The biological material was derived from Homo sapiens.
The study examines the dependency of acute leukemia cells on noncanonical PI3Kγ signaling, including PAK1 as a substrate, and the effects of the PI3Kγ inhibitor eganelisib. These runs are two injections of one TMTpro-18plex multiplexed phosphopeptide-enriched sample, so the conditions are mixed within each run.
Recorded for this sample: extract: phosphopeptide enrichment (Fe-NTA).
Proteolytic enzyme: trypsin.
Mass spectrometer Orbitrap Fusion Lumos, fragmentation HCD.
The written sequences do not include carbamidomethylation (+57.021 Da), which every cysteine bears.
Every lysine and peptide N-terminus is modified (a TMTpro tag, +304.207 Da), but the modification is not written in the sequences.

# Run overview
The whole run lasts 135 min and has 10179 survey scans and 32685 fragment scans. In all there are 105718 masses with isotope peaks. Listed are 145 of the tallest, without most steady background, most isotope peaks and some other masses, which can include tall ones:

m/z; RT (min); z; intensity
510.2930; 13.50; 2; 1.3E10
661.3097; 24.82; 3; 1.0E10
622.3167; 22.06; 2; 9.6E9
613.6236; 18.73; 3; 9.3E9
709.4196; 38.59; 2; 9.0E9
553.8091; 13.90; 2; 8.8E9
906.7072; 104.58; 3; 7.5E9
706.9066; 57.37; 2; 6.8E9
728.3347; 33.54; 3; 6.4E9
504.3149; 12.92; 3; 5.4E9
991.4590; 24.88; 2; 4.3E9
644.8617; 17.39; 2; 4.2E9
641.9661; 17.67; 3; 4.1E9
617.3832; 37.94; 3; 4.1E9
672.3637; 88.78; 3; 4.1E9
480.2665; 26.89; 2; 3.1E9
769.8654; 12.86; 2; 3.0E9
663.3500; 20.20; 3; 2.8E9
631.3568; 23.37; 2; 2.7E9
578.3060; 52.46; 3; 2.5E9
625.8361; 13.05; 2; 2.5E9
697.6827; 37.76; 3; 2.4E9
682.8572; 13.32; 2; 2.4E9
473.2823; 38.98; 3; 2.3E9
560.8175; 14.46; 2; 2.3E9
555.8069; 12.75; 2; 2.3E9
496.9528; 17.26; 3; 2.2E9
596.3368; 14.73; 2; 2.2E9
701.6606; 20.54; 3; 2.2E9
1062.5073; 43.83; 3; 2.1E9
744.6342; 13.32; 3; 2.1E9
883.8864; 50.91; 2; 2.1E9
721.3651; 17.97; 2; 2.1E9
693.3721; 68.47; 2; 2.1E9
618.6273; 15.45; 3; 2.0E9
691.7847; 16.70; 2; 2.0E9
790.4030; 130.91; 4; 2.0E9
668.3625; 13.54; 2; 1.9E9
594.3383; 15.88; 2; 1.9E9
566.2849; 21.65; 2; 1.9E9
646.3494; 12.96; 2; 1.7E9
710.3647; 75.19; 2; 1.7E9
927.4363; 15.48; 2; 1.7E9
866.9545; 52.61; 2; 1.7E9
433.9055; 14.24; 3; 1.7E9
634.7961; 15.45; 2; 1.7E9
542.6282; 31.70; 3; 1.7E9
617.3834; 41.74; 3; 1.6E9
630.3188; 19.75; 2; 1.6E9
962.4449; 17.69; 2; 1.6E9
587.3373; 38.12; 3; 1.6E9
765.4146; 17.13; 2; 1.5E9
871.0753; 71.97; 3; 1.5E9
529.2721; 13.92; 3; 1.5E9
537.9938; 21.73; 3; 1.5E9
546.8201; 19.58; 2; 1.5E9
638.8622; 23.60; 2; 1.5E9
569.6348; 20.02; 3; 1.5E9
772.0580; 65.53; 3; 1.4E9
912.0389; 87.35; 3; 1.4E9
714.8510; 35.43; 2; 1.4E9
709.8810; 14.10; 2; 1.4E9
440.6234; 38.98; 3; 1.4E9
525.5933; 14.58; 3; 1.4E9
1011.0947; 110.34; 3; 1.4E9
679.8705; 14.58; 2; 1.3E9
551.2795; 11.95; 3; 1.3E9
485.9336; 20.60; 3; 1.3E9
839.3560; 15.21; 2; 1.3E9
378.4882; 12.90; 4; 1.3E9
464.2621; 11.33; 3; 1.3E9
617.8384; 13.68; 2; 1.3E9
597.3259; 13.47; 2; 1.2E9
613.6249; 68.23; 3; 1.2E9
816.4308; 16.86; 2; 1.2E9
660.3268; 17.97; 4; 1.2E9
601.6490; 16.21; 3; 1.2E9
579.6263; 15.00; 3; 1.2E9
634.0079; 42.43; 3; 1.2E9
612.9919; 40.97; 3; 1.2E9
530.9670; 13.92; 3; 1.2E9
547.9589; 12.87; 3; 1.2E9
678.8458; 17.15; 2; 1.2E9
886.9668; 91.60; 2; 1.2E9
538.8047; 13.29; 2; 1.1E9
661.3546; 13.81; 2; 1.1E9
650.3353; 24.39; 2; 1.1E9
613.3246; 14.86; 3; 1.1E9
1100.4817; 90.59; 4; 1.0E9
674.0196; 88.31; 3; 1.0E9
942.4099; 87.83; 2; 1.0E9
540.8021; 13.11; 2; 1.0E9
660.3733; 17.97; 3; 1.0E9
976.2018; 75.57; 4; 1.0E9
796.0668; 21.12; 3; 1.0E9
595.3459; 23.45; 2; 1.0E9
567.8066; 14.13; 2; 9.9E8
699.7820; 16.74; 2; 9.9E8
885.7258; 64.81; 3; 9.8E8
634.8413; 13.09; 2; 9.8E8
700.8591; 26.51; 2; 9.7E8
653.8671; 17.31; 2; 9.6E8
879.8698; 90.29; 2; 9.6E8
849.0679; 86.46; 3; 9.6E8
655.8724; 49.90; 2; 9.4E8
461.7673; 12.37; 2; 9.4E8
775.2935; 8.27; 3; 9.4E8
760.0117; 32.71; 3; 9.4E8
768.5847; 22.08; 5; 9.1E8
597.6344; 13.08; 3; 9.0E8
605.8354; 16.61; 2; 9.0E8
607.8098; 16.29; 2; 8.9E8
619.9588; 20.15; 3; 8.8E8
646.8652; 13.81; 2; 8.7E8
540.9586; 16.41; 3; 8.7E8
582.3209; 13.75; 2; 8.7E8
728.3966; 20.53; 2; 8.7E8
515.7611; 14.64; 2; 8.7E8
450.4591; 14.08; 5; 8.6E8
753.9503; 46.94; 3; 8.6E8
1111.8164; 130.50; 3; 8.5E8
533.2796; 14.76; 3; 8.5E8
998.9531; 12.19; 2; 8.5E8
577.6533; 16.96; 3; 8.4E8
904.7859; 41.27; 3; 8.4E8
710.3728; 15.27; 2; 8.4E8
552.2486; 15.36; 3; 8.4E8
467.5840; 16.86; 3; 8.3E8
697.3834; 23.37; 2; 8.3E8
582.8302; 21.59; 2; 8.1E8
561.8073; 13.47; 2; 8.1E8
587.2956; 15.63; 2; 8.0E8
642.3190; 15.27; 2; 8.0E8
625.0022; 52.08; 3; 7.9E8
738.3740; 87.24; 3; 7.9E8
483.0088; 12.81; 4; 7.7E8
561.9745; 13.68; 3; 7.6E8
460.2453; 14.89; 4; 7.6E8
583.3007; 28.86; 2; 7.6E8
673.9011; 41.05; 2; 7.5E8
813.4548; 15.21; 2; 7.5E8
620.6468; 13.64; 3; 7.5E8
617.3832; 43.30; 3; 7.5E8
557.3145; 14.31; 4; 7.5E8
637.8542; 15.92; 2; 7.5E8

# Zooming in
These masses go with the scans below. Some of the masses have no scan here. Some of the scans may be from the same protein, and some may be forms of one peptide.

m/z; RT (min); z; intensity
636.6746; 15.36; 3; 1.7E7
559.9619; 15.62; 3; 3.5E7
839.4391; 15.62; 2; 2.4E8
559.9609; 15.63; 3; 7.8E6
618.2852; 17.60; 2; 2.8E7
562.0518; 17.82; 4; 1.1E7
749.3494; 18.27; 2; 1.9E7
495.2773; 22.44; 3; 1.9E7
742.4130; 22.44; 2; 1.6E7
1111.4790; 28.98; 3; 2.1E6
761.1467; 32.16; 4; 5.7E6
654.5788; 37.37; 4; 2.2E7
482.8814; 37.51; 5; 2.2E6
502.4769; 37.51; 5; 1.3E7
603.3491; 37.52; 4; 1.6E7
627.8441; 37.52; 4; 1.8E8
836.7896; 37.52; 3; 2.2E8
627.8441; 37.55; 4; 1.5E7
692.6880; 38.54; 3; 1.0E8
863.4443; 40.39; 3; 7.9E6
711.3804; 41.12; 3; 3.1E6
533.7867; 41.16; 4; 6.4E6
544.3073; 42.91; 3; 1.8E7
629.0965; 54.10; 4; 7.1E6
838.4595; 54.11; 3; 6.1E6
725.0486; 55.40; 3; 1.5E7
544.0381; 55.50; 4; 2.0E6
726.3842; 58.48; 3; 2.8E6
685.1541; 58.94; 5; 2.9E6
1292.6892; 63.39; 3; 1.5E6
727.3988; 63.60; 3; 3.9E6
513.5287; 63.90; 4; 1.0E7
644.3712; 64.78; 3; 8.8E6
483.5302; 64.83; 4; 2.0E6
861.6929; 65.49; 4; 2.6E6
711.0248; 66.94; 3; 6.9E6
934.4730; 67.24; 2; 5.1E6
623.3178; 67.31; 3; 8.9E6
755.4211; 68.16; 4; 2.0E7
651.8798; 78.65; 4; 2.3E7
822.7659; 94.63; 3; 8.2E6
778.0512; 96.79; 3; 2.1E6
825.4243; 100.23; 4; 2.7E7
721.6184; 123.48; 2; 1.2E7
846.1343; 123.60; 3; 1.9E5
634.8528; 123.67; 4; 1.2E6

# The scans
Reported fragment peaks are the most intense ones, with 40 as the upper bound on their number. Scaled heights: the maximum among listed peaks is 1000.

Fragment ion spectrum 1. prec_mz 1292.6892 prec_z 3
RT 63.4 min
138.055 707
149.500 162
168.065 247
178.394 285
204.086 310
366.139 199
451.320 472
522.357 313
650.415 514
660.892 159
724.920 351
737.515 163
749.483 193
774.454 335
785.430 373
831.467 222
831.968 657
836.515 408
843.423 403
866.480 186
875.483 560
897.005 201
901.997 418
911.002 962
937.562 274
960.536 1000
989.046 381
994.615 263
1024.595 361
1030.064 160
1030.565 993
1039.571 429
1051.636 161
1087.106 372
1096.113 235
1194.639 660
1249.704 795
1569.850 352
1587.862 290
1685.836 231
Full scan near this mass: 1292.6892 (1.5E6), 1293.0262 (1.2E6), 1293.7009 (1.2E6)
Best hit: KQEGPATQVDSAVGTLPATS(+79.97)PQSTSVQAK (confidence 90%) or KQEGPATQVDSAVGTLPAT(+79.97)SPQSTSVQAK (confidence 5%)
Interpreted peaks for the first candidate: y1 451.32, y2 522.36, y3 650.42, b7++ 660.89, b8++ 724.92, b1 737.52, y4 749.48, b9++ 774.45, b10++ 831.97, y5 836.52, y13++ 843.42, b11-H2O++ 866.48, b11++ 875.48, b12-H2O++ 902.00, b12++ 911.00, y6 937.56, b13++ 960.54, b14++ 989.05, b3 994.62, y7 1024.60, b15-H2O++ 1030.57, b15++ 1039.57, b4 1051.64, b16-H2O++ 1087.11, b16++ 1096.11, y9 1249.70, y13-H3PO4 1587.86, y13 1685.84

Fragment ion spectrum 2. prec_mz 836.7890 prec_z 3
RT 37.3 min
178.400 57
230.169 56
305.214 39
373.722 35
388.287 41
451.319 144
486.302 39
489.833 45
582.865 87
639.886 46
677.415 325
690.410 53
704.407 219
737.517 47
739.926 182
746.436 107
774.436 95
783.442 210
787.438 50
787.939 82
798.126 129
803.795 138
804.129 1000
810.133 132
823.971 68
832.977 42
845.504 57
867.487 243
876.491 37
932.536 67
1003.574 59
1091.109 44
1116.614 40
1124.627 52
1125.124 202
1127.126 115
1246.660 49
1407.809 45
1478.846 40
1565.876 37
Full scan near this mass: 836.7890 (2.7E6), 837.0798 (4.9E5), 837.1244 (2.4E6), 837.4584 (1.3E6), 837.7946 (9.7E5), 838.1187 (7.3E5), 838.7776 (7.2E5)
Best hit: KLGAGEGGEASVS(+79.97)PEK (confidence 99%)
Interpreted peaks: cleaved tag 305.21, y4-H3PO4++ 373.72, y1 451.32, b4++ 489.83, b6++ 582.87, b8++ 639.89, y3 677.42, b9++ 704.41, b1 737.52, b10++ 739.93, y4-H3PO4 746.44, b11-H2O++ 774.44, b11++ 783.44, precursor-H3PO4+++ 804.13, b12-H2O++ 823.97, b12++ 832.98, y5-H3PO4 845.50, b13-H3PO4++ 867.49, y6-H3PO4 932.54, y7-H3PO4 1003.57, y10-H3PO4 1246.66, b9 1407.81, b10 1478.85, b11 1565.88

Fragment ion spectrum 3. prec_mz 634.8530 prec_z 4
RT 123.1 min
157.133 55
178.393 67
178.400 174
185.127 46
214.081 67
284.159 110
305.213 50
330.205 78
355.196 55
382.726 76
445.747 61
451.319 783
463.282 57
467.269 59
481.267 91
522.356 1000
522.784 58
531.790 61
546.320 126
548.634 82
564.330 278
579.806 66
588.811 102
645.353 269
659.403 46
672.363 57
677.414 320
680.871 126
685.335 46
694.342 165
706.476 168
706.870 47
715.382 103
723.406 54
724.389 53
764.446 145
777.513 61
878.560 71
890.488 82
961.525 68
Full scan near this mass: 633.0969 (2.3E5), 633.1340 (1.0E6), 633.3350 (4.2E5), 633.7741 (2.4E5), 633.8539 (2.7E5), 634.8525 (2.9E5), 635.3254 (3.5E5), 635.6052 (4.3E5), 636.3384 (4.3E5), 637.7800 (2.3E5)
Best hit: SATLSGS(+79.97)ATNLASLTAALAK (confidence 98%)
Interpreted peaks: internal LA-CO 157.13, internal LA 185.13, cleaved tag 305.21, y1 451.32, b2 463.28, y2 522.36, b3-H2O 546.32, b3 564.33, b4-H2O 659.40, b4 677.41, y4 706.48, b5 764.45, y5 777.51, y6 878.56, b7-H3PO4 890.49, b8-H3PO4 961.53

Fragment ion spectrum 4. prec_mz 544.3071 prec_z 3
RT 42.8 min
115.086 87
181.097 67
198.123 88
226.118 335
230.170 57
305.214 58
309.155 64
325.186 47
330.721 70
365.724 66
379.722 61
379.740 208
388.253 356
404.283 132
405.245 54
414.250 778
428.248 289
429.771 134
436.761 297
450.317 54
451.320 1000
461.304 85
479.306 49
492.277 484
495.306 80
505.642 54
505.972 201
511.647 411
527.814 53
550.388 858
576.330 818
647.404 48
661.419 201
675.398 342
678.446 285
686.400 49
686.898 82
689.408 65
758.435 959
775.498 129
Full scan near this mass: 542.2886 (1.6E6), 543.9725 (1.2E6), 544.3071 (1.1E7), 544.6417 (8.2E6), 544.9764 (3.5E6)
Best hit: VGDVT(+79.97)PQVK (confidence 99%)
Interpreted peaks: internal PQ-CO 198.12, internal PQ 226.12, cleaved tag 305.21, internal PQV 325.19, y4-NH3++ 379.74, y4++ 388.25, b1 404.28, y5-H3PO4++ 429.77, y1 451.32, b2 461.30, y6-H3PO4++ 479.31, precursor-H3PO4+++ 511.65, y2 550.39, b3 576.33, a4 647.40, y3-NH3 661.42, b4 675.40, y3 678.45, b5-H3PO4 758.44, y4 775.50

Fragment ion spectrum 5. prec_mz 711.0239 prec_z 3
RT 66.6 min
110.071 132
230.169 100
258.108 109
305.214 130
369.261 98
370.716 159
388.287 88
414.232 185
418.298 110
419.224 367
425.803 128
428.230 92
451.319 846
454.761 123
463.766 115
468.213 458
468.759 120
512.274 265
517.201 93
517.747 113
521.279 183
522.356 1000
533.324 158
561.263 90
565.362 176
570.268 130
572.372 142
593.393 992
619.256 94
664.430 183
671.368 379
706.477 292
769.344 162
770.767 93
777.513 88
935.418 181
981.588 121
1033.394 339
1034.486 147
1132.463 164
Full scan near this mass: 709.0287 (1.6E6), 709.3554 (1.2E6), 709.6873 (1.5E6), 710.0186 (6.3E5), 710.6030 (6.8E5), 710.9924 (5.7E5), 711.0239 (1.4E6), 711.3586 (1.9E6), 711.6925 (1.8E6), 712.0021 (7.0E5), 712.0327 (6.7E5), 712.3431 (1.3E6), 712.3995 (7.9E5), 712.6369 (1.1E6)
Best hit: LDS(+79.97)S(+79.97)PSVSSTLAAK (confidence 98%)
Interpreted peaks: cleaved tag 305.21, b1 418.30, y1 451.32, y2 522.36, b2 533.32, y3 593.39, y4 706.48, b4-H3PO4 769.34, y7 981.59, b6-H2O 1033.39, b7-H2O 1132.46

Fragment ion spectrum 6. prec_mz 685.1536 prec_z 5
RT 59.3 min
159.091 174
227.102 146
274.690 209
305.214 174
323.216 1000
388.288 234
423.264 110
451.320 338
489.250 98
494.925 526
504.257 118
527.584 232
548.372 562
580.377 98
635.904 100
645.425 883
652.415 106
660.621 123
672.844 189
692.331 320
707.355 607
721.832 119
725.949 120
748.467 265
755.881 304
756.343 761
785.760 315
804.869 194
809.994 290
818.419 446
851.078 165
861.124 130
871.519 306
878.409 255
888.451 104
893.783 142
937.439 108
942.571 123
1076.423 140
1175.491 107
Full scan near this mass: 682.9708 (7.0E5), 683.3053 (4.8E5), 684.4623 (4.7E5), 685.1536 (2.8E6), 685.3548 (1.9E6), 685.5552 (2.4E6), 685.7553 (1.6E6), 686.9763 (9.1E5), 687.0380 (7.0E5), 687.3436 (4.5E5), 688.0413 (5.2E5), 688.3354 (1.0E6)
Best hit: AAS(+79.97)SDQLRDNS(+79.97)PPPAFKPEPPK (confidence 45%) or AASS(+79.97)DQLRDNS(+79.97)PPPAFKPEPPK (confidence 45%)
Interpreted peaks for the first candidate: internal PE 227.10, y2++ 274.69, cleaved tag 305.21, y3++ 323.22, y1 451.32, y2 548.37, internal FK 580.38, y3 645.43, y6++ 652.42, b10-H3PO4++ 672.84, b10++ 721.83, y7++ 725.95, internal PAFK 748.47, b11-H3PO4++ 756.34, b12-H3PO4++ 804.87, y9++ 809.99, b17+++ 851.08, y5 871.52, b15-H3PO4++ 937.44, internal PPPAFK 942.57

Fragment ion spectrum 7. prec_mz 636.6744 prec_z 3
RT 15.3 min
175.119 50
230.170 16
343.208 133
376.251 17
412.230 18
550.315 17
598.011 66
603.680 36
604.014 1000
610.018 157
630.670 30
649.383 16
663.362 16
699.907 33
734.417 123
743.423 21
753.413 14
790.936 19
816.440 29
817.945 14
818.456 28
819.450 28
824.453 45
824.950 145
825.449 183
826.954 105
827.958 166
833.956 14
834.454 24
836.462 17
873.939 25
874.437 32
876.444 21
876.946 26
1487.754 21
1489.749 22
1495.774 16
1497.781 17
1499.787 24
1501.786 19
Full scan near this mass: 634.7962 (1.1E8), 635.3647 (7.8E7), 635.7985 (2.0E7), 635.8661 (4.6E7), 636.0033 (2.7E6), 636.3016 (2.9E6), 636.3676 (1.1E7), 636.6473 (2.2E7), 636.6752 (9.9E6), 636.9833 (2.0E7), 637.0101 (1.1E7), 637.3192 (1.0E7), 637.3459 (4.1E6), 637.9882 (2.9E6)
Best hit: ASSVSTKES(+79.97)PAR (confidence 98%)
Interpreted peaks: y1 175.12, y3 343.21, b1 376.25, y4-H3PO4 412.23, b3 550.32, precursor-H3PO4+++ 604.01, precursor-H2O+++ 630.67, b4 649.38, b8++ 699.91, b9-H3PO4++ 734.42, b11-H3PO4++ 818.46, b6-H2O 819.45

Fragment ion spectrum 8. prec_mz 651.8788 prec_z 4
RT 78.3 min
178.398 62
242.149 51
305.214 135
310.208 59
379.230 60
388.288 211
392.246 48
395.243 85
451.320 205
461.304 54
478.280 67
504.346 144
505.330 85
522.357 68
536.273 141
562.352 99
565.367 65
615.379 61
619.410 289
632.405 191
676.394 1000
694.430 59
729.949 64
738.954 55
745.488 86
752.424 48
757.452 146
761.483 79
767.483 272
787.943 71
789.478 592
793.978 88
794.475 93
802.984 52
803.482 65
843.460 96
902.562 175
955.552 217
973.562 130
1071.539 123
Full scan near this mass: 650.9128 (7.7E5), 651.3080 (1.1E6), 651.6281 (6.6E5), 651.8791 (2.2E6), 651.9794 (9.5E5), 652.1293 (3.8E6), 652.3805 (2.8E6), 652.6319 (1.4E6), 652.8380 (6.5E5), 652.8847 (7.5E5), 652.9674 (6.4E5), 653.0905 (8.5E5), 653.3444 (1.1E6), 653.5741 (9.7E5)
Best hit: SLGNILQAKPTSS(+79.97)PAK (confidence 75%) or SLGNILQAKPTS(+79.97)SPAK (confidence 15%) or SLGNILQAKPT(+79.97)SSPAK (confidence 5%)
Interpreted peaks for the first candidate: internal LQ 242.15, cleaved tag 305.21, y3++ 310.21, b1 392.25, y1 451.32, y2-H2O 504.35, b2 505.33, y2 522.36, y7++ 536.27, b3 562.35, y3 619.41, internal QAK 632.41, b4 676.39, y9-H3PO4++ 738.95, internal LQAK 745.49, y8++ 752.42, a5 761.48, b9++ 767.48, y9++ 787.94, b5 789.48, y10-H3PO4++ 802.98, y10-H3PO4++ isotope 803.48, y10-NH3++ 843.46, b6 902.56, y7-H3PO4 973.56, y7 1071.54

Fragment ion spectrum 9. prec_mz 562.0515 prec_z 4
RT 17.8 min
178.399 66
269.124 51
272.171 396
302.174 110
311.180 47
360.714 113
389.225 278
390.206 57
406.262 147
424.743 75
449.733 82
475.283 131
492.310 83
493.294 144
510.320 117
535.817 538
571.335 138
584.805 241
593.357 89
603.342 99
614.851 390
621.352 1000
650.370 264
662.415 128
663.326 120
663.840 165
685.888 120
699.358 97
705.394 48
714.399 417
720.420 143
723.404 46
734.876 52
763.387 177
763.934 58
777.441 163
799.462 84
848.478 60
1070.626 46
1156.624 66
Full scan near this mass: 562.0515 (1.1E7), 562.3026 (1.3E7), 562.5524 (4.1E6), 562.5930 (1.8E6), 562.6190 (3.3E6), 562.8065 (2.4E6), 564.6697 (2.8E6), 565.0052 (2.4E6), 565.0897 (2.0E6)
Best hit: TSQVGAASAPAKES(+79.97)PR (confidence 99%)
Interpreted peaks: y2 272.17, y7+++ 390.21, b1 406.26, b2-H2O 475.28, b2 493.29, y7-H3PO4++ 535.82, y8-H3PO4++ 571.34, y7++ 584.81, a3 593.36, b3-H2O 603.34, y9-H3PO4++ 614.85, b3 621.35, y10-H3PO4++ 650.37, y9++ 663.84, y11-H3PO4++ 685.89, y10++ 699.36, y12-H3PO4++ 714.40, b4 720.42, y11++ 734.88, y12++ 763.39, y13-H3PO4++ 763.93, b5 777.44, b6 848.48, y7-H3PO4 1070.63, b10-H2O 1156.62

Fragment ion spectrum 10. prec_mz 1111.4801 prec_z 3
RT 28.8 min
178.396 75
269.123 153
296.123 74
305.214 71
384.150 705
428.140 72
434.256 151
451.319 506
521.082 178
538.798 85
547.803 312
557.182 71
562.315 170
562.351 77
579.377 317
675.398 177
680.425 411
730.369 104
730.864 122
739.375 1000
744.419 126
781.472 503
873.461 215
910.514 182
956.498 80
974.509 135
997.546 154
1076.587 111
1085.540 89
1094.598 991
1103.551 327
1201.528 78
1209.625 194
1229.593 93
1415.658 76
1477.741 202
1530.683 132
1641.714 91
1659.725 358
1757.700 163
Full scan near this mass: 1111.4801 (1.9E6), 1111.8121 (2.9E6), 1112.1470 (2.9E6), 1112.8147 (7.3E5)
Best hit: EQLS(+79.97)ETEGS(+79.97)GEDEPGNDPSETTQK (confidence 85%) or EQLSET(+79.97)EGS(+79.97)GEDEPGNDPSETTQK (confidence 15%)
Interpreted peaks for the first candidate: internal PGN 269.12, cleaved tag 305.21, internal PGND 384.15, b1 434.26, y1 451.32, y7-H2O++ 538.80, y7++ 547.80, b2 562.32, y2-NH3 562.35, y2 579.38, b3 675.40, y3 680.43, y11-H2O++ 730.37, y11-NH3++ 730.86, y11++ 739.38, b4-H3PO4 744.42, y4 781.47, b5-H3PO4 873.46, y5 910.51, b6-H3PO4 974.51, y6 997.55, y7-H2O 1076.59, y7 1094.60, b7-H3PO4 1103.55, b7 1201.53, y8 1209.63, y11 1477.74, b13-H3PO4 1757.70

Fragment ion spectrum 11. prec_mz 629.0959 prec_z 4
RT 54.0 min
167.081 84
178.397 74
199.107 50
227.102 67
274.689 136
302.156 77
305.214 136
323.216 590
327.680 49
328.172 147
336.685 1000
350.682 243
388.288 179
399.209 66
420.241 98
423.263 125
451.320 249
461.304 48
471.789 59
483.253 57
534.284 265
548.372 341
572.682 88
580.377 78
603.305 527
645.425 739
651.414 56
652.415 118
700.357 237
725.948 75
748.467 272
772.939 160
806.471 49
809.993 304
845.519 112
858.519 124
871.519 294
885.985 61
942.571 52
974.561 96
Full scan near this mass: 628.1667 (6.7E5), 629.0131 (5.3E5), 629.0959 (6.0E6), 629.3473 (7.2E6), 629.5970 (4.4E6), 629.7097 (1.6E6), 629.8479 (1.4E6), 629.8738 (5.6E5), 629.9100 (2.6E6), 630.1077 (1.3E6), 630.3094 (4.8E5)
Best hit: DNS(+79.97)PPPAFKPEPPK (confidence 99%)
Interpreted peaks: internal PE-CO 199.11, internal PE 227.10, y2++ 274.69, cleaved tag 305.21, y3++ 323.22, b1 420.24, y1 451.32, b2 534.28, y2 548.37, y10+++ 572.68, internal FK 580.38, b3-H3PO4 603.31, y3 645.43, internal AFK 651.41, y6++ 652.42, b4-H3PO4 700.36, y7++ 725.95, internal PAFK 748.47, b9-H3PO4++ 772.94, internal FKPE 806.47, y9++ 809.99, internal PPAFK 845.52, y10++ 858.52, y5 871.52, b11-H3PO4++ 885.99, internal PPPAFK 942.57, internal PAFKPE 974.56

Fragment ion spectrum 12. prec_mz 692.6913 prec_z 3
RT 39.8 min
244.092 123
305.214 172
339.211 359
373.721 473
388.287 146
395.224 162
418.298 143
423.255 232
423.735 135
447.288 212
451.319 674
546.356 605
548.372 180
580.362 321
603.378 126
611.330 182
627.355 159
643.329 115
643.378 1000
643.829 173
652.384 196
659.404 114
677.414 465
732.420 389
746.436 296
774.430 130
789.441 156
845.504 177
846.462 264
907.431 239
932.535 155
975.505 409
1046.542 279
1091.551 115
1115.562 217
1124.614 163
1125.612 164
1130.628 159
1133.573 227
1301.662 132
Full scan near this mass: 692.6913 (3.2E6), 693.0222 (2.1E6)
Relative to scan 2, the neutral mass is about 432.29 Da lighter. Recurring here: that scan's y1 and y3. Moved by the same mass: that scan's b9 to 975.51 (b8 here), b10 to 1046.54 (b9 here), b11 to 1133.57 (b10 here).
Best hit: LGAGEGGEASVS(+79.97)PEK (confidence 99%)
Interpreted peaks: internal GEG 244.09, cleaved tag 305.21, y3++ 339.21, y4-H3PO4++ 373.72, b1 418.30, y5-H3PO4++ 423.26, y1 451.32, b3 546.36, y2 580.36, b4 603.38, y3-H2O 659.40, y3 677.41, b5 732.42, y4-H3PO4 746.44, b6 789.44, y5-H3PO4 845.50, b7 846.46, y6-H3PO4 932.54, b8 975.51, b9 1046.54, b10-H2O 1115.56, b10 1133.57, b12-H3PO4 1301.66

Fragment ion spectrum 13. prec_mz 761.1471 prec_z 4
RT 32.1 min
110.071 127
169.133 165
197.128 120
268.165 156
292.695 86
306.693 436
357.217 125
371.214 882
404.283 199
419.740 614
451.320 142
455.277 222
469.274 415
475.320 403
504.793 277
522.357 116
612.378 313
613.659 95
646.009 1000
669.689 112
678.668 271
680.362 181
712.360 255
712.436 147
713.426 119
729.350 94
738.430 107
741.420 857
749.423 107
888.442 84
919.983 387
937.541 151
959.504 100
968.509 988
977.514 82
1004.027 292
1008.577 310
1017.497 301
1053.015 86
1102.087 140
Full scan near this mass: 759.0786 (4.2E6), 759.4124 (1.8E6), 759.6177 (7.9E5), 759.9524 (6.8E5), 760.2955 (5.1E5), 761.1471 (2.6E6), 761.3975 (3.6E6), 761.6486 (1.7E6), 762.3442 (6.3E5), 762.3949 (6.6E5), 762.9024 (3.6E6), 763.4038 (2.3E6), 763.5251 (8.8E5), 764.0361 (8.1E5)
Best hit: VAHEPVAPPEDKES(+79.97)ESEAK (confidence 95%)
Interpreted peaks: immonium H 110.07, internal PV-CO 169.13, internal PV 197.13, internal PVA 268.17, b3++ 306.69, b4++ 371.21, b1 404.28, b5++ 419.74, y1 451.32, b6++ 469.27, b2 475.32, b7++ 504.79, y2 522.36, b3 612.38, y12+++ 678.67, a4 713.43, internal KES(+79.97) 729.35, y4 738.43, b4 741.42, y8-H3PO4++ 749.42, y11-H3PO4++ 919.98, b6 937.54, y12-H3PO4++ 968.51, y13-H3PO4++ 1004.03, b7 1008.58, y12++ 1017.50, y13++ 1053.02, y15-H3PO4++ 1102.09

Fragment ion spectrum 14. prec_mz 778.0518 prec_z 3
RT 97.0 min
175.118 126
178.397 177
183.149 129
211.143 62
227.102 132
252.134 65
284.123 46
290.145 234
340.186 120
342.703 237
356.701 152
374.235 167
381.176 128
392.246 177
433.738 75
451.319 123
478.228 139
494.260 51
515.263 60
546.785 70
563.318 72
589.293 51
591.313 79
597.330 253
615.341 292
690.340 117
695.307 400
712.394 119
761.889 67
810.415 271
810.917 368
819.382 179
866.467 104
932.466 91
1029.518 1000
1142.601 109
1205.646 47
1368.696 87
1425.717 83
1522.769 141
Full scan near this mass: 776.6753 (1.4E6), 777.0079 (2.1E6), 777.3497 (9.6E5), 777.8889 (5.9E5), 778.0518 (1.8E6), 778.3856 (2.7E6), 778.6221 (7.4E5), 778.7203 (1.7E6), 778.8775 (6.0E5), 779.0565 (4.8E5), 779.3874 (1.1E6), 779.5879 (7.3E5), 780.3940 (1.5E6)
Best hit: S(+79.97)PGSPPGPELPIETALDDR (confidence 75%) or SPGS(+79.97)PPGPELPIETALDDR (confidence 20%)
Interpreted peaks for the first candidate: y1 175.12, internal LP-CO 183.15, internal LP 211.14, internal PE 227.10, internal PPG 252.13, internal GPE 284.12, y2 290.15, internal PEL 340.19, internal PGPE 381.18, internal PPGPE 478.23, internal PGPEL 494.26, y9++ 515.26, y5 589.29, internal PPGPEL 591.31, b4-H3PO4 615.34, y6 690.34, b4-H2O 695.31, b5-H3PO4 712.39, y14++ 761.89, y15++ 810.42, y15++ isotope 810.92, y7 819.38, b7-H3PO4 866.47, y8 932.47, y9 1029.52, y10 1142.60, b10-H3PO4 1205.65, y12 1368.70, y13 1425.72, y14 1522.77

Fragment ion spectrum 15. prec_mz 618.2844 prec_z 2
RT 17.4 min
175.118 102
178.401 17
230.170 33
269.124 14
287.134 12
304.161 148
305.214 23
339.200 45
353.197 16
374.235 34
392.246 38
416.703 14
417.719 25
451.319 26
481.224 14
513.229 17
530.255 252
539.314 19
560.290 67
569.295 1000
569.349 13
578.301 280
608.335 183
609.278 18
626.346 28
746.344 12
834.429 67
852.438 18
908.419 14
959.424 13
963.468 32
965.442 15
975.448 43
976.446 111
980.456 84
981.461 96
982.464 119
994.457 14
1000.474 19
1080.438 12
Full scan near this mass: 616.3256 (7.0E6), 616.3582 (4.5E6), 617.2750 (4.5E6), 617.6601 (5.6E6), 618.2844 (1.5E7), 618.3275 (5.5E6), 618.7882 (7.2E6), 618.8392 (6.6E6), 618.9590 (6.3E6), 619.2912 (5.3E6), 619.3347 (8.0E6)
Best hit: SFS(+79.97)PEER (confidence 99%)
Interpreted peaks: y1 175.12, y2-NH3 287.13, y2 304.16, cleaved tag 305.21, b1 392.25, y4-NH3 513.23, y4 530.26, b2 539.31, precursor-H3PO4++ 569.30, b3-H3PO4 608.34, precursor-H2O++ 609.28, y6-H3PO4 746.34, b5-H3PO4 834.43, b6-H3PO4 963.47

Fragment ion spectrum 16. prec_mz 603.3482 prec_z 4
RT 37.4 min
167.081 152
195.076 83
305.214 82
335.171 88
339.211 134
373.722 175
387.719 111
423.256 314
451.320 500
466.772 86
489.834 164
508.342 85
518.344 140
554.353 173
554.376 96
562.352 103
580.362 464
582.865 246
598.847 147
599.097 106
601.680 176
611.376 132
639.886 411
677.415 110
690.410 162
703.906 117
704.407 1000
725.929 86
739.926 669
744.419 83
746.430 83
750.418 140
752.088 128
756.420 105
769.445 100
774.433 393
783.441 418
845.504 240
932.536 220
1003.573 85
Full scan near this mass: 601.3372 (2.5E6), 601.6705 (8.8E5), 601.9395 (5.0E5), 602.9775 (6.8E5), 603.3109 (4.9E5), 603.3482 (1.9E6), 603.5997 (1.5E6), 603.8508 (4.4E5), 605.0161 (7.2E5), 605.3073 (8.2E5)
Compared with scan 2, the neutral mass is about 97.98 Da lighter. Recurring here: scan 2's b4++, b6++, b8++, b9++, b10++, b11++, y1 and y3.
Best hit: KLGAGEGGEASVS(-18.01)PEK (confidence 90%)
Interpreted peaks: internal S(-18.01)P 167.08, cleaved tag 305.21, y3++ 339.21, y4++ 373.72, y5++ 423.26, y1 451.32, y6++ 466.77, b4++ 489.83, b5++ 518.34, y2-H2O 562.35, y2 580.36, b6++ 582.87, precursor-H2O++++ 598.85, precursor-NH3++++ 599.10, b7++ 611.38, b8++ 639.89, y3 677.42, b9++ 704.41, b10++ 739.93, y4 746.43, b11-H2O++ 774.43, b11++ 783.44, y5 845.50, y6 932.54, y7 1003.57

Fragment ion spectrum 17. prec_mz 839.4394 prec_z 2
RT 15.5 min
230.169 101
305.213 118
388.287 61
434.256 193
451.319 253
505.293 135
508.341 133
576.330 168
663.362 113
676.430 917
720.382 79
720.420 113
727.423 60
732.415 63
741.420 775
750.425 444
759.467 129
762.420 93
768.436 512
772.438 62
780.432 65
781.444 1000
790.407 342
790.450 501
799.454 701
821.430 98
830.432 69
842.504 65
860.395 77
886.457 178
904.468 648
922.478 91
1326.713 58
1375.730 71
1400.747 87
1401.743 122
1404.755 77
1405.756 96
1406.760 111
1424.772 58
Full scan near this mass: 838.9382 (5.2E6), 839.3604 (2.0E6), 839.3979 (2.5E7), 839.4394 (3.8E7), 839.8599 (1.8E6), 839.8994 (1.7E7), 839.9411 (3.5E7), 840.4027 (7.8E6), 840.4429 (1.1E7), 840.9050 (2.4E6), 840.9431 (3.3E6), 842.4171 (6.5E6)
Best hit: EAASGTT(+79.97)PQK (confidence 99%)
Interpreted peaks: cleaved tag 305.21, b1 434.26, y1 451.32, b2 505.29, b3 576.33, b4 663.36, y3 676.43, b5 720.38, y4-H3PO4 759.47, precursor-H3PO4++ 790.45, b6 821.43, precursor-H2O++ 830.43, b7-H3PO4 904.47

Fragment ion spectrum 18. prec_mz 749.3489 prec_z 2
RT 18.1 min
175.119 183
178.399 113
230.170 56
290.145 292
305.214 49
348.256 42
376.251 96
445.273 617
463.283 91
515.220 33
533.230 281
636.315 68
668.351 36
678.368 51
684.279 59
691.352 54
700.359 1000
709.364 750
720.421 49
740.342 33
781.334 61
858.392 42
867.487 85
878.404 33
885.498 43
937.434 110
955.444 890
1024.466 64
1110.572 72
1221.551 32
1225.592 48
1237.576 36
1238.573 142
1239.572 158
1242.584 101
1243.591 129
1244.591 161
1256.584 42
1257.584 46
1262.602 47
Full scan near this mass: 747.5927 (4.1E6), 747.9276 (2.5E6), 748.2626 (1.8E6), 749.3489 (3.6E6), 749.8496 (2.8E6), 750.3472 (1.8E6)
Best hit: AS(+79.97)PPLDQDDR (confidence 99%)
Interpreted peaks: y1 175.12, y2 290.15, cleaved tag 305.21, a1 348.26, b1 376.25, b2-H3PO4 445.27, y4-H2O 515.22, y4 533.23, internal PLDQDD 684.28, precursor-H3PO4++ 700.36, precursor-H2O++ 740.34, y7 858.39, b6-H3PO4 867.49, y8-H2O 937.43, y8 955.44, y9-H3PO4 1024.47, b8-H3PO4 1110.57, b9-H3PO4 1225.59

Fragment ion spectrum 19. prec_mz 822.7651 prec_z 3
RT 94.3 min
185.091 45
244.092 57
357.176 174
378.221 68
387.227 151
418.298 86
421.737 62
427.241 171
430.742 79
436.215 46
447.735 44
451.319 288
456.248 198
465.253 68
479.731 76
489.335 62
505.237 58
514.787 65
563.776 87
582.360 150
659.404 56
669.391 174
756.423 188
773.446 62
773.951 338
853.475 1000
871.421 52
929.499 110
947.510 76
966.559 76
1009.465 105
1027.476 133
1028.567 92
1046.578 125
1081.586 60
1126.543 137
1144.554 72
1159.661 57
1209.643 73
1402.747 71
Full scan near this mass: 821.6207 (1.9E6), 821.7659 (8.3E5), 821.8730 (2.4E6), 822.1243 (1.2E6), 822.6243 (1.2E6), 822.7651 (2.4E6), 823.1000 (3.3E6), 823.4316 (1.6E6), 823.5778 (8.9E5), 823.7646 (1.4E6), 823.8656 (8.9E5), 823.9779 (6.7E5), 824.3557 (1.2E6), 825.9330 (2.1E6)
Best hit: LAS(+79.97)TNSSVLGADLPSSMK (confidence 75%) or LAST(+79.97)NSSVLGADLPSSMK (confidence 25%)
Interpreted peaks for the first candidate: internal PS 185.09, internal GAD 244.09, internal LGAD 357.18, b1 418.30, y5++ 427.24, y1 451.32, b2 489.34, y2 582.36, b4-H3PO4 659.40, y3 669.39, y4 756.42, b5-H3PO4 773.45, y5 853.48, b5 871.42, b7-H3PO4 947.51, y6 966.56, b7-H2O 1027.48, b8-H3PO4 1046.58, y7 1081.59, b8-H2O 1126.54, b8 1144.55, b9-H3PO4 1159.66, y9 1209.64, b12-H3PO4 1402.75

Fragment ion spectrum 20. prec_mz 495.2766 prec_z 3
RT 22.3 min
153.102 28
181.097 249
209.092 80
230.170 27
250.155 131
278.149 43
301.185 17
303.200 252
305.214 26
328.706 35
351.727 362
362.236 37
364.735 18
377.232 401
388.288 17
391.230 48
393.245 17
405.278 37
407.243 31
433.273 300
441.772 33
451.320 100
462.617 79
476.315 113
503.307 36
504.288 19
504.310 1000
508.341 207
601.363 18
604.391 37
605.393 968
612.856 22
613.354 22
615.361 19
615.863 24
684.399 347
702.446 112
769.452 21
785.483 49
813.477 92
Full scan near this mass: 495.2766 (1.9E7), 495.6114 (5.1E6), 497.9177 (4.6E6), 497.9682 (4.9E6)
Best hit: GAAPT(+79.97)PPGK (confidence 99%)
Interpreted peaks: y3++ 303.20, cleaved tag 305.21, y4++ 351.73, b1 362.24, y5-H3PO4++ 393.25, a2 405.28, b2 433.27, y6-H3PO4++ 441.77, y1 451.32, precursor-H3PO4+++ 462.62, a3 476.32, b3 504.31, y2 508.34, b4 601.36, y3 605.39, b5-H3PO4 684.40, y4 702.45, y5-H3PO4 785.48

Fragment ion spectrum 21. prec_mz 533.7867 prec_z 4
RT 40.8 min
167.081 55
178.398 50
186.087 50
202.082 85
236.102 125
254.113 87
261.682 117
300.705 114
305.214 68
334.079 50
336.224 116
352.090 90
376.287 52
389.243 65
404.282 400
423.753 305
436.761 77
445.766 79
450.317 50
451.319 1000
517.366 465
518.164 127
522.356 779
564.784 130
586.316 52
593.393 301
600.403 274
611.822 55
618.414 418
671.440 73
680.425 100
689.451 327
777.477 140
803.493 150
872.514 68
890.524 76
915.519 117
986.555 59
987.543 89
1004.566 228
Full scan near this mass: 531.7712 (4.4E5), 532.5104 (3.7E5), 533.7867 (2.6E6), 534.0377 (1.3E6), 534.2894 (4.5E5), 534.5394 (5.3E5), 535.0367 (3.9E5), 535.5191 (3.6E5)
Best hit: VLTANSNPSS(+79.97)PSAAK (confidence 95%)
Interpreted peaks: internal AN 186.09, internal NS 202.08, y2++ 261.68, cleaved tag 305.21, internal PSS(+79.97)-H2O 334.08, internal PSS(+79.97) 352.09, a1 376.29, y5++ 389.24, b1 404.28, y6-H3PO4++ 423.75, y1 451.32, b2 517.37, y2 522.36, y8++ 564.78, y3 593.39, b3-H2O 600.40, b3 618.41, b4-H2O 671.44, y4 680.43, b4 689.45, y5 777.48, b5 803.49, b6-H2O 872.51, b6 890.52, b7-H2O 986.56, b7-NH3 987.54, b7 1004.57

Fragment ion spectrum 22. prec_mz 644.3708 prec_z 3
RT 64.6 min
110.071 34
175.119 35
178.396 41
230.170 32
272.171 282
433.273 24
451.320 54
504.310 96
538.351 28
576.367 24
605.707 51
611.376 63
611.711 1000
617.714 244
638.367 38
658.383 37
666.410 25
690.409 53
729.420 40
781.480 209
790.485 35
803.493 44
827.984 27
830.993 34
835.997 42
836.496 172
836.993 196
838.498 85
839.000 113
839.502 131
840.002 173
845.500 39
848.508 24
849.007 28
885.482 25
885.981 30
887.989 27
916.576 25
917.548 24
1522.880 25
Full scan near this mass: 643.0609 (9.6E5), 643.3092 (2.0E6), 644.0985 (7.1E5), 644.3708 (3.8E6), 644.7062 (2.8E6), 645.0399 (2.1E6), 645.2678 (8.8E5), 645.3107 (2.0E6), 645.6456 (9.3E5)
Best hit: TVANLLSGKS(+79.97)PR (confidence 95%) or TVANLLS(+79.97)GKSPR (confidence 5%)
Interpreted peaks for the first candidate: y1 175.12, y2 272.17, b3 576.37, precursor-H3PO4+++ 611.71, precursor-H2O+++ 638.37, b4 690.41, b10-H3PO4++ 781.48, b5 803.49, b6 916.58, y6-H3PO4 917.55

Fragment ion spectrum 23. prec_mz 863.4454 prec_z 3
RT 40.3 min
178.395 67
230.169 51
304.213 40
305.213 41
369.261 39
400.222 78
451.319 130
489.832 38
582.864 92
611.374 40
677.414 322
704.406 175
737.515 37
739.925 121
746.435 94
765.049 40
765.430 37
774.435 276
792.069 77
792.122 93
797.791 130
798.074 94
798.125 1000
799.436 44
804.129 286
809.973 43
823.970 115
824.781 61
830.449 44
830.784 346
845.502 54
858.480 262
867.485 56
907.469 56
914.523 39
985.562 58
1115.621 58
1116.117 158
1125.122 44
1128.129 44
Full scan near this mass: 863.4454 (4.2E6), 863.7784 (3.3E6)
Against scan 2, the neutral mass is about 79.97 Da heavier. The peaks in common include that scan's b1, b4++, b6++, b9++, b10++, y1 and y3.
Best hit: KLGAGEGGEAS(+79.97)VS(+79.97)PEK (confidence 99%)
Interpreted peaks: cleaved tag 305.21, b1++ 369.26, y1 451.32, b4++ 489.83, b6++ 582.86, b7++ 611.37, y3 677.41, b9++ 704.41, b1 737.52, b10++ 739.93, y4-H3PO4 746.44, b11-H3PO4++ 774.44, b12-H3PO4++ 823.97, precursor-H3PO4+++ 830.78, y5-H3PO4 845.50, b13-H3PO4++ 907.47

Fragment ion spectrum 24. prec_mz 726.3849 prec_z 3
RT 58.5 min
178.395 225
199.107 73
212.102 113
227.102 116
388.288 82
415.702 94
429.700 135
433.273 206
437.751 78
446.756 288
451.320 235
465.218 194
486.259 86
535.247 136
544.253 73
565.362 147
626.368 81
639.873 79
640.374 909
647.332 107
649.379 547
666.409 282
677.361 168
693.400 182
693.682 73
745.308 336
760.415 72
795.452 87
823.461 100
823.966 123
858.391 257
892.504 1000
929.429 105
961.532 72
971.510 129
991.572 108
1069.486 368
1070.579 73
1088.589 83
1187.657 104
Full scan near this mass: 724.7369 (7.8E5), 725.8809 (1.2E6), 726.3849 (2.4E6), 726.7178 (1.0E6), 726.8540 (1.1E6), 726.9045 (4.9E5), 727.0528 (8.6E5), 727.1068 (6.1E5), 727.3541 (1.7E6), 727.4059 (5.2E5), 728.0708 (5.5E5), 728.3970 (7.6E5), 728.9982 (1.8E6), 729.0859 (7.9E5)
Best hit: S(+79.97)TGDIAGTVVPETNK (confidence 60%) or ST(+79.97)GDIAGTVVPETNK (confidence 40%)
Interpreted peaks for the first candidate: internal PE-CO 199.11, internal PE 227.10, y5-H2O++ 437.75, y5++ 446.76, y1 451.32, y2 565.36, b4-H3PO4 647.33, y3-NH3 649.38, y3 666.41, b4 745.31, b5-H3PO4 760.42, y4 795.45, b5 858.39, y5 892.50, b6 929.43, y6 991.57, b8-H2O 1069.49, b9-H3PO4 1088.59, b10-H3PO4 1187.66

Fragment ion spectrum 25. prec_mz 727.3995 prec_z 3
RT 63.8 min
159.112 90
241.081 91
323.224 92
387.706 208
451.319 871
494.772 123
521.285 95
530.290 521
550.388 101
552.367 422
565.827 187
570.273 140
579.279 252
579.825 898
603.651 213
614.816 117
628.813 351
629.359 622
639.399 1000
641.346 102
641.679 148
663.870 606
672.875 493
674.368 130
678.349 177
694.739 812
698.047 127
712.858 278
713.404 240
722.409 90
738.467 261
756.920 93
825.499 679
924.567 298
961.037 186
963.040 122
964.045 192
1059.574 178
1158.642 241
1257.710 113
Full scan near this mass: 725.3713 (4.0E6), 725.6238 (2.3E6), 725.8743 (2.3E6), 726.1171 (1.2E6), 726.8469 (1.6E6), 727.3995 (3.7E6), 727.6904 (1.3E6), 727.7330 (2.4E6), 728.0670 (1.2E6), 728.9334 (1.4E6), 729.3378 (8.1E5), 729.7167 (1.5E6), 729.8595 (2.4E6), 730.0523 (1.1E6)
Best hit: S(+79.97)REDLTAVVSVSTK (confidence 90%) or SREDLT(+79.97)AVVSVSTK (confidence 10%)
Interpreted peaks for the first candidate: b4-H3PO4++ 387.71, y1 451.32, b6-H3PO4++ 494.77, b7-H3PO4++ 530.29, y2 552.37, b7-H2O++ 570.27, b7++ 579.28, b8-H3PO4++ 579.83, b8++ 628.81, b9-H3PO4++ 629.36, y3 639.40, b10-H3PO4++ 672.88, b9++ 678.35, precursor-H3PO4+++ 694.74, b10-H2O++ 712.86, b11-H3PO4++ 722.41, y4 738.47, y5 825.50, y6 924.57, b7-H3PO4 1059.57, b8-H3PO4 1158.64, b9-H3PO4 1257.71

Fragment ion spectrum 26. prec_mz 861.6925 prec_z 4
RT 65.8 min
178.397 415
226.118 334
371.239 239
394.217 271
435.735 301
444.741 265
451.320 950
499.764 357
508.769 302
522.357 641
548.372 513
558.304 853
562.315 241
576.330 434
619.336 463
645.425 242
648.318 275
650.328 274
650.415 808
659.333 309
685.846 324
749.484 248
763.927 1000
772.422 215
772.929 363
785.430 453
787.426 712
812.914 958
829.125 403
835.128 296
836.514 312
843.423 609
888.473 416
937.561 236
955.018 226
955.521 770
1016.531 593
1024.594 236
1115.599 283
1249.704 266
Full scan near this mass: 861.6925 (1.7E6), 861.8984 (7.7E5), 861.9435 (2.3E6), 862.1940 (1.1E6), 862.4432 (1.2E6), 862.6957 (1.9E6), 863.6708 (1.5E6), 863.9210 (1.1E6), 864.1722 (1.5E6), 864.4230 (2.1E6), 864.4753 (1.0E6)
Best hit: QEGPATQVDSAVGTLPATS(+79.97)PQSTSVQAK (confidence 45%) or QEGPATQVDS(+79.97)AVGTLPATSPQSTSVQAK (confidence 45%)
Interpreted peaks for the first candidate: internal PQ 226.12, y1 451.32, y2 522.36, b2 562.32, b3 619.34, y3 650.42, y4 749.48, b5 787.43, y5 836.51, y13++ 843.42, b6 888.47, y6 937.56, b7 1016.53, y7 1024.59, b8 1115.60, y9 1249.70

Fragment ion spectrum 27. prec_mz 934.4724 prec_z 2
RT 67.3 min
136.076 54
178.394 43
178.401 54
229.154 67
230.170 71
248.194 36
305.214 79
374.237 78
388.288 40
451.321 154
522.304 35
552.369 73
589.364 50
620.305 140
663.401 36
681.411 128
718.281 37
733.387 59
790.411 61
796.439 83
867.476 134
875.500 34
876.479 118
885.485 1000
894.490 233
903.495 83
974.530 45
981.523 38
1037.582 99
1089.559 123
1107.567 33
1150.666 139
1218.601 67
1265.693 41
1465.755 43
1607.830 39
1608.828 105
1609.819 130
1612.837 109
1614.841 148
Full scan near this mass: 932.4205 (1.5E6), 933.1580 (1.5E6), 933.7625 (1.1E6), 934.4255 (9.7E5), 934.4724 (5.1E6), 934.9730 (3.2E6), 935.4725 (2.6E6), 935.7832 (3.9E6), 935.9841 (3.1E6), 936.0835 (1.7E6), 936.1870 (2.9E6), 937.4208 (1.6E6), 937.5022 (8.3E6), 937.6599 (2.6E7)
Best hit: S(+79.97)MDLGIADETK (confidence 99%)
Interpreted peaks: cleaved tag 305.21, y1 451.32, y2 552.37, b3-H3PO4 620.31, y3-H2O 663.40, y3 681.41, b3 718.28, b4-H3PO4 733.39, b5-H3PO4 790.41, y4 796.44, y5 867.48, precursor-H3PO4++ 885.49, b6-H3PO4 903.50, b7-H3PO4 974.53, y7 1037.58, b8-H3PO4 1089.56, y8 1150.67, b9-H3PO4 1218.60, y9 1265.69

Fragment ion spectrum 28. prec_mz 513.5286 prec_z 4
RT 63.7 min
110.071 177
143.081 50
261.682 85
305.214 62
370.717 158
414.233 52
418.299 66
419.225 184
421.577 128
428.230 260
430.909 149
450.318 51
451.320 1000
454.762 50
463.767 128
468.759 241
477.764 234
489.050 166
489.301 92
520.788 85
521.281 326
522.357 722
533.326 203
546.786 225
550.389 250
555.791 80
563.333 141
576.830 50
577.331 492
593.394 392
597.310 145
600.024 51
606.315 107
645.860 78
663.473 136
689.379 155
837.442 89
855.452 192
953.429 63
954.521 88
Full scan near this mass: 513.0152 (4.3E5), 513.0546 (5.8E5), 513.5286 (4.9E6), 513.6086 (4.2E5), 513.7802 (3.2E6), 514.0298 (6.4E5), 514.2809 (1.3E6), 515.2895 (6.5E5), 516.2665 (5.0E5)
Relative to scan 5, the neutral mass is about 79.96 Da lighter. Recurring here: that scan's b1, b2, y1, y2 and y3.
Best hit: LDSS(+79.97)PSVSSTLAAK (confidence 65%) or LDS(+79.97)SPSVSSTLAAK (confidence 20%) or anything else (confidence 15%)
Interpreted peaks for the first candidate: y2++ 261.68, cleaved tag 305.21, b1 418.30, y1 451.32, y2 522.36, b2 533.33, y3 593.39, b4-H3PO4 689.38, b6-H2O 953.43

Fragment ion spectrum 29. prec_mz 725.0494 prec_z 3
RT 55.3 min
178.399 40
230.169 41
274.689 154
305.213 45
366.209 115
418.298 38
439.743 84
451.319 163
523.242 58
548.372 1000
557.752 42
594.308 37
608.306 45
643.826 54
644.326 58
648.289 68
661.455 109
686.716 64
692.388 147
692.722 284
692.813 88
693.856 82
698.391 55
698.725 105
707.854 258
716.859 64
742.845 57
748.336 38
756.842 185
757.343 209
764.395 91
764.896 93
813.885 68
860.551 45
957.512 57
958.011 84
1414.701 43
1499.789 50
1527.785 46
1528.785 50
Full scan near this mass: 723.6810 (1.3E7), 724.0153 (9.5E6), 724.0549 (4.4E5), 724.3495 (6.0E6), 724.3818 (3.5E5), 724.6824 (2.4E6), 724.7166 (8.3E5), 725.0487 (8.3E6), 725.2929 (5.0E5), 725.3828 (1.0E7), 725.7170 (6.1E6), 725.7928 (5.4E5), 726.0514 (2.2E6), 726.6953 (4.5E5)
Best hit: S(+79.97)RNSFSSYAQLPK (confidence 90%)
Interpreted peaks: y2++ 274.69, cleaved tag 305.21, b4-H3PO4++ 366.21, b5-H3PO4++ 439.74, y1 451.32, b6-H2O++ 523.24, y2 548.37, b8-H3PO4++ 608.31, b9-H3PO4++ 643.83, b9-H3PO4++ isotope 644.33, b8-H2O++ 648.29, y3 661.46, precursor-H3PO4+++ 692.39, precursor-H3PO4+++ isotope 692.72, b9++ 692.81, b10-H3PO4++ 707.85, b10-NH3++ 748.34, b10++ 756.84, b10++ isotope 757.34, b11-H3PO4++ 764.40, y11-NH3++ 764.90, y5 860.55, b10-H3PO4 1414.70, b11-H3PO4 1527.79, y11-NH3 1528.79

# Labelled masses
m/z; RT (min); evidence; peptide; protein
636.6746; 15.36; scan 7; ASSVSTKES(+79.97)PAR; TCOF1
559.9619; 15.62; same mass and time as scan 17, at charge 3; EAASGTT(+79.97)PQK; TCOF1
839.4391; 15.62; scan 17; EAASGTT(+79.97)PQK; TCOF1
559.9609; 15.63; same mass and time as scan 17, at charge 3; EAASGTT(+79.97)PQK; TCOF1
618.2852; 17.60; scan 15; SFS(+79.97)PEER; TJP2
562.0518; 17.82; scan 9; TSQVGAASAPAKES(+79.97)PR; TCOF1
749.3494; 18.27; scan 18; AS(+79.97)PPLDQDDR; TJP2
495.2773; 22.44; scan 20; GAAPT(+79.97)PPGK; TCOF1
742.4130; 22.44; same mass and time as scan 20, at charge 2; GAAPT(+79.97)PPGK; TCOF1
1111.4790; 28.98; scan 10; EQLS(+79.97)ETEGS(+79.97)GEDEPGNDPSETTQK (site uncertain); USP4
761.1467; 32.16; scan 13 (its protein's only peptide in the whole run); VAHEPVAPPEDKES(+79.97)ESEAK; CDS2 (rests on one peptide)
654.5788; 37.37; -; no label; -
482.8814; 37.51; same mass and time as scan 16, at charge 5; KLGAGEGGEASVS(-18.01)PEK; TCOF1
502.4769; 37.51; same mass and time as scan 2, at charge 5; KLGAGEGGEASVS(+79.97)PEK; TCOF1
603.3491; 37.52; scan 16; KLGAGEGGEASVS(-18.01)PEK; TCOF1
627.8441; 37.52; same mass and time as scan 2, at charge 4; KLGAGEGGEASVS(+79.97)PEK; TCOF1
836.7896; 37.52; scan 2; KLGAGEGGEASVS(+79.97)PEK; TCOF1
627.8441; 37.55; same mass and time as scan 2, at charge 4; KLGAGEGGEASVS(+79.97)PEK; TCOF1
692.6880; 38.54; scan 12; LGAGEGGEASVS(+79.97)PEK; TCOF1
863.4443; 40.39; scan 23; KLGAGEGGEAS(+79.97)VS(+79.97)PEK; TCOF1
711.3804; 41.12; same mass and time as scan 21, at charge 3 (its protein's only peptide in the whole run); VLTANSNPSS(+79.97)PSAAK; MRGBP (rests on one peptide)
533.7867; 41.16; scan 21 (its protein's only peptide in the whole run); VLTANSNPSS(+79.97)PSAAK; MRGBP (rests on one peptide)
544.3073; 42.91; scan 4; VGDVT(+79.97)PQVK; TCOF1
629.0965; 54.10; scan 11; DNS(+79.97)PPPAFKPEPPK; TJP2
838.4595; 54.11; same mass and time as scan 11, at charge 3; DNS(+79.97)PPPAFKPEPPK; TJP2
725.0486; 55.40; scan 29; S(+79.97)RNSFSSYAQLPK; -
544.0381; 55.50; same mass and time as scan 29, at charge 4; S(+79.97)RNSFSSYAQLPK; -
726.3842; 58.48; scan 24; S(+79.97)TGDIAGTVVPETNK (site uncertain); TJP2
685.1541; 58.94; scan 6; AAS(+79.97)SDQLRDNS(+79.97)PPPAFKPEPPK (site uncertain); TJP2
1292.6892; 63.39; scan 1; KQEGPATQVDSAVGTLPATS(+79.97)PQSTSVQAK (site uncertain); a variant or close relative of TCOF1
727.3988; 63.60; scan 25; S(+79.97)REDLTAVVSVSTK (site uncertain); TJP2
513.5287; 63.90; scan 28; LDSS(+79.97)PSVSSTLAAK (site uncertain); TCOF1
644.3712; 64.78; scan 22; TVANLLSGKS(+79.97)PR (site uncertain); TCOF1
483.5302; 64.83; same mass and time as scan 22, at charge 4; TVANLLSGKS(+79.97)PR (site uncertain); TCOF1
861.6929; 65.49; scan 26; QEGPATQVDSAVGTLPATS(+79.97)PQSTSVQAK (site uncertain); a variant or close relative of TCOF1
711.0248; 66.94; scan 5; LDS(+79.97)S(+79.97)PSVSSTLAAK; TCOF1
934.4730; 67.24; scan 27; S(+79.97)MDLGIADETK; PARD3
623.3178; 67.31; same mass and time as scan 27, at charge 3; S(+79.97)MDLGIADETK; PARD3
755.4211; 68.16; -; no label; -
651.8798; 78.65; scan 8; SLGNILQAKPTSS(+79.97)PAK (site uncertain); TCOF1
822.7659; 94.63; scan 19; LAS(+79.97)TNSSVLGADLPSSMK (site uncertain); TCOF1
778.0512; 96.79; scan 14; S(+79.97)PGSPPGPELPIETALDDR (site uncertain); PARD3
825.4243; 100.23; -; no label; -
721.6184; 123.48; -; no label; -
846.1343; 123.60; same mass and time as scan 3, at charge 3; SATLSGS(+79.97)ATNLASLTAALAK; KIF13B
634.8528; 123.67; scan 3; SATLSGS(+79.97)ATNLASLTAALAK; KIF13B

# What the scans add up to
- Scans 1, 2, 4, 5, 7, 8, 9, 12, 16, 17, 19, 20, 22, 23, 26 and 28: 13 peptides of Treacle protein (TCOF1, Q13428) or of its close relatives.
- Scans 6, 11, 15, 18, 24 and 25: 6 peptides of Tight junction protein 2 (TJP2, Q9UDY2). These scans cover residues 129-138, 413-419, 461-475, 702-715 and 976-997 of its 1190 residues.
- Scans 14 and 27: 2 peptides of Partitioning defective 3 homolog (PARD3, Q8TEW0). These scans cover residues 692-710 and 852-862 of its 1356 residues.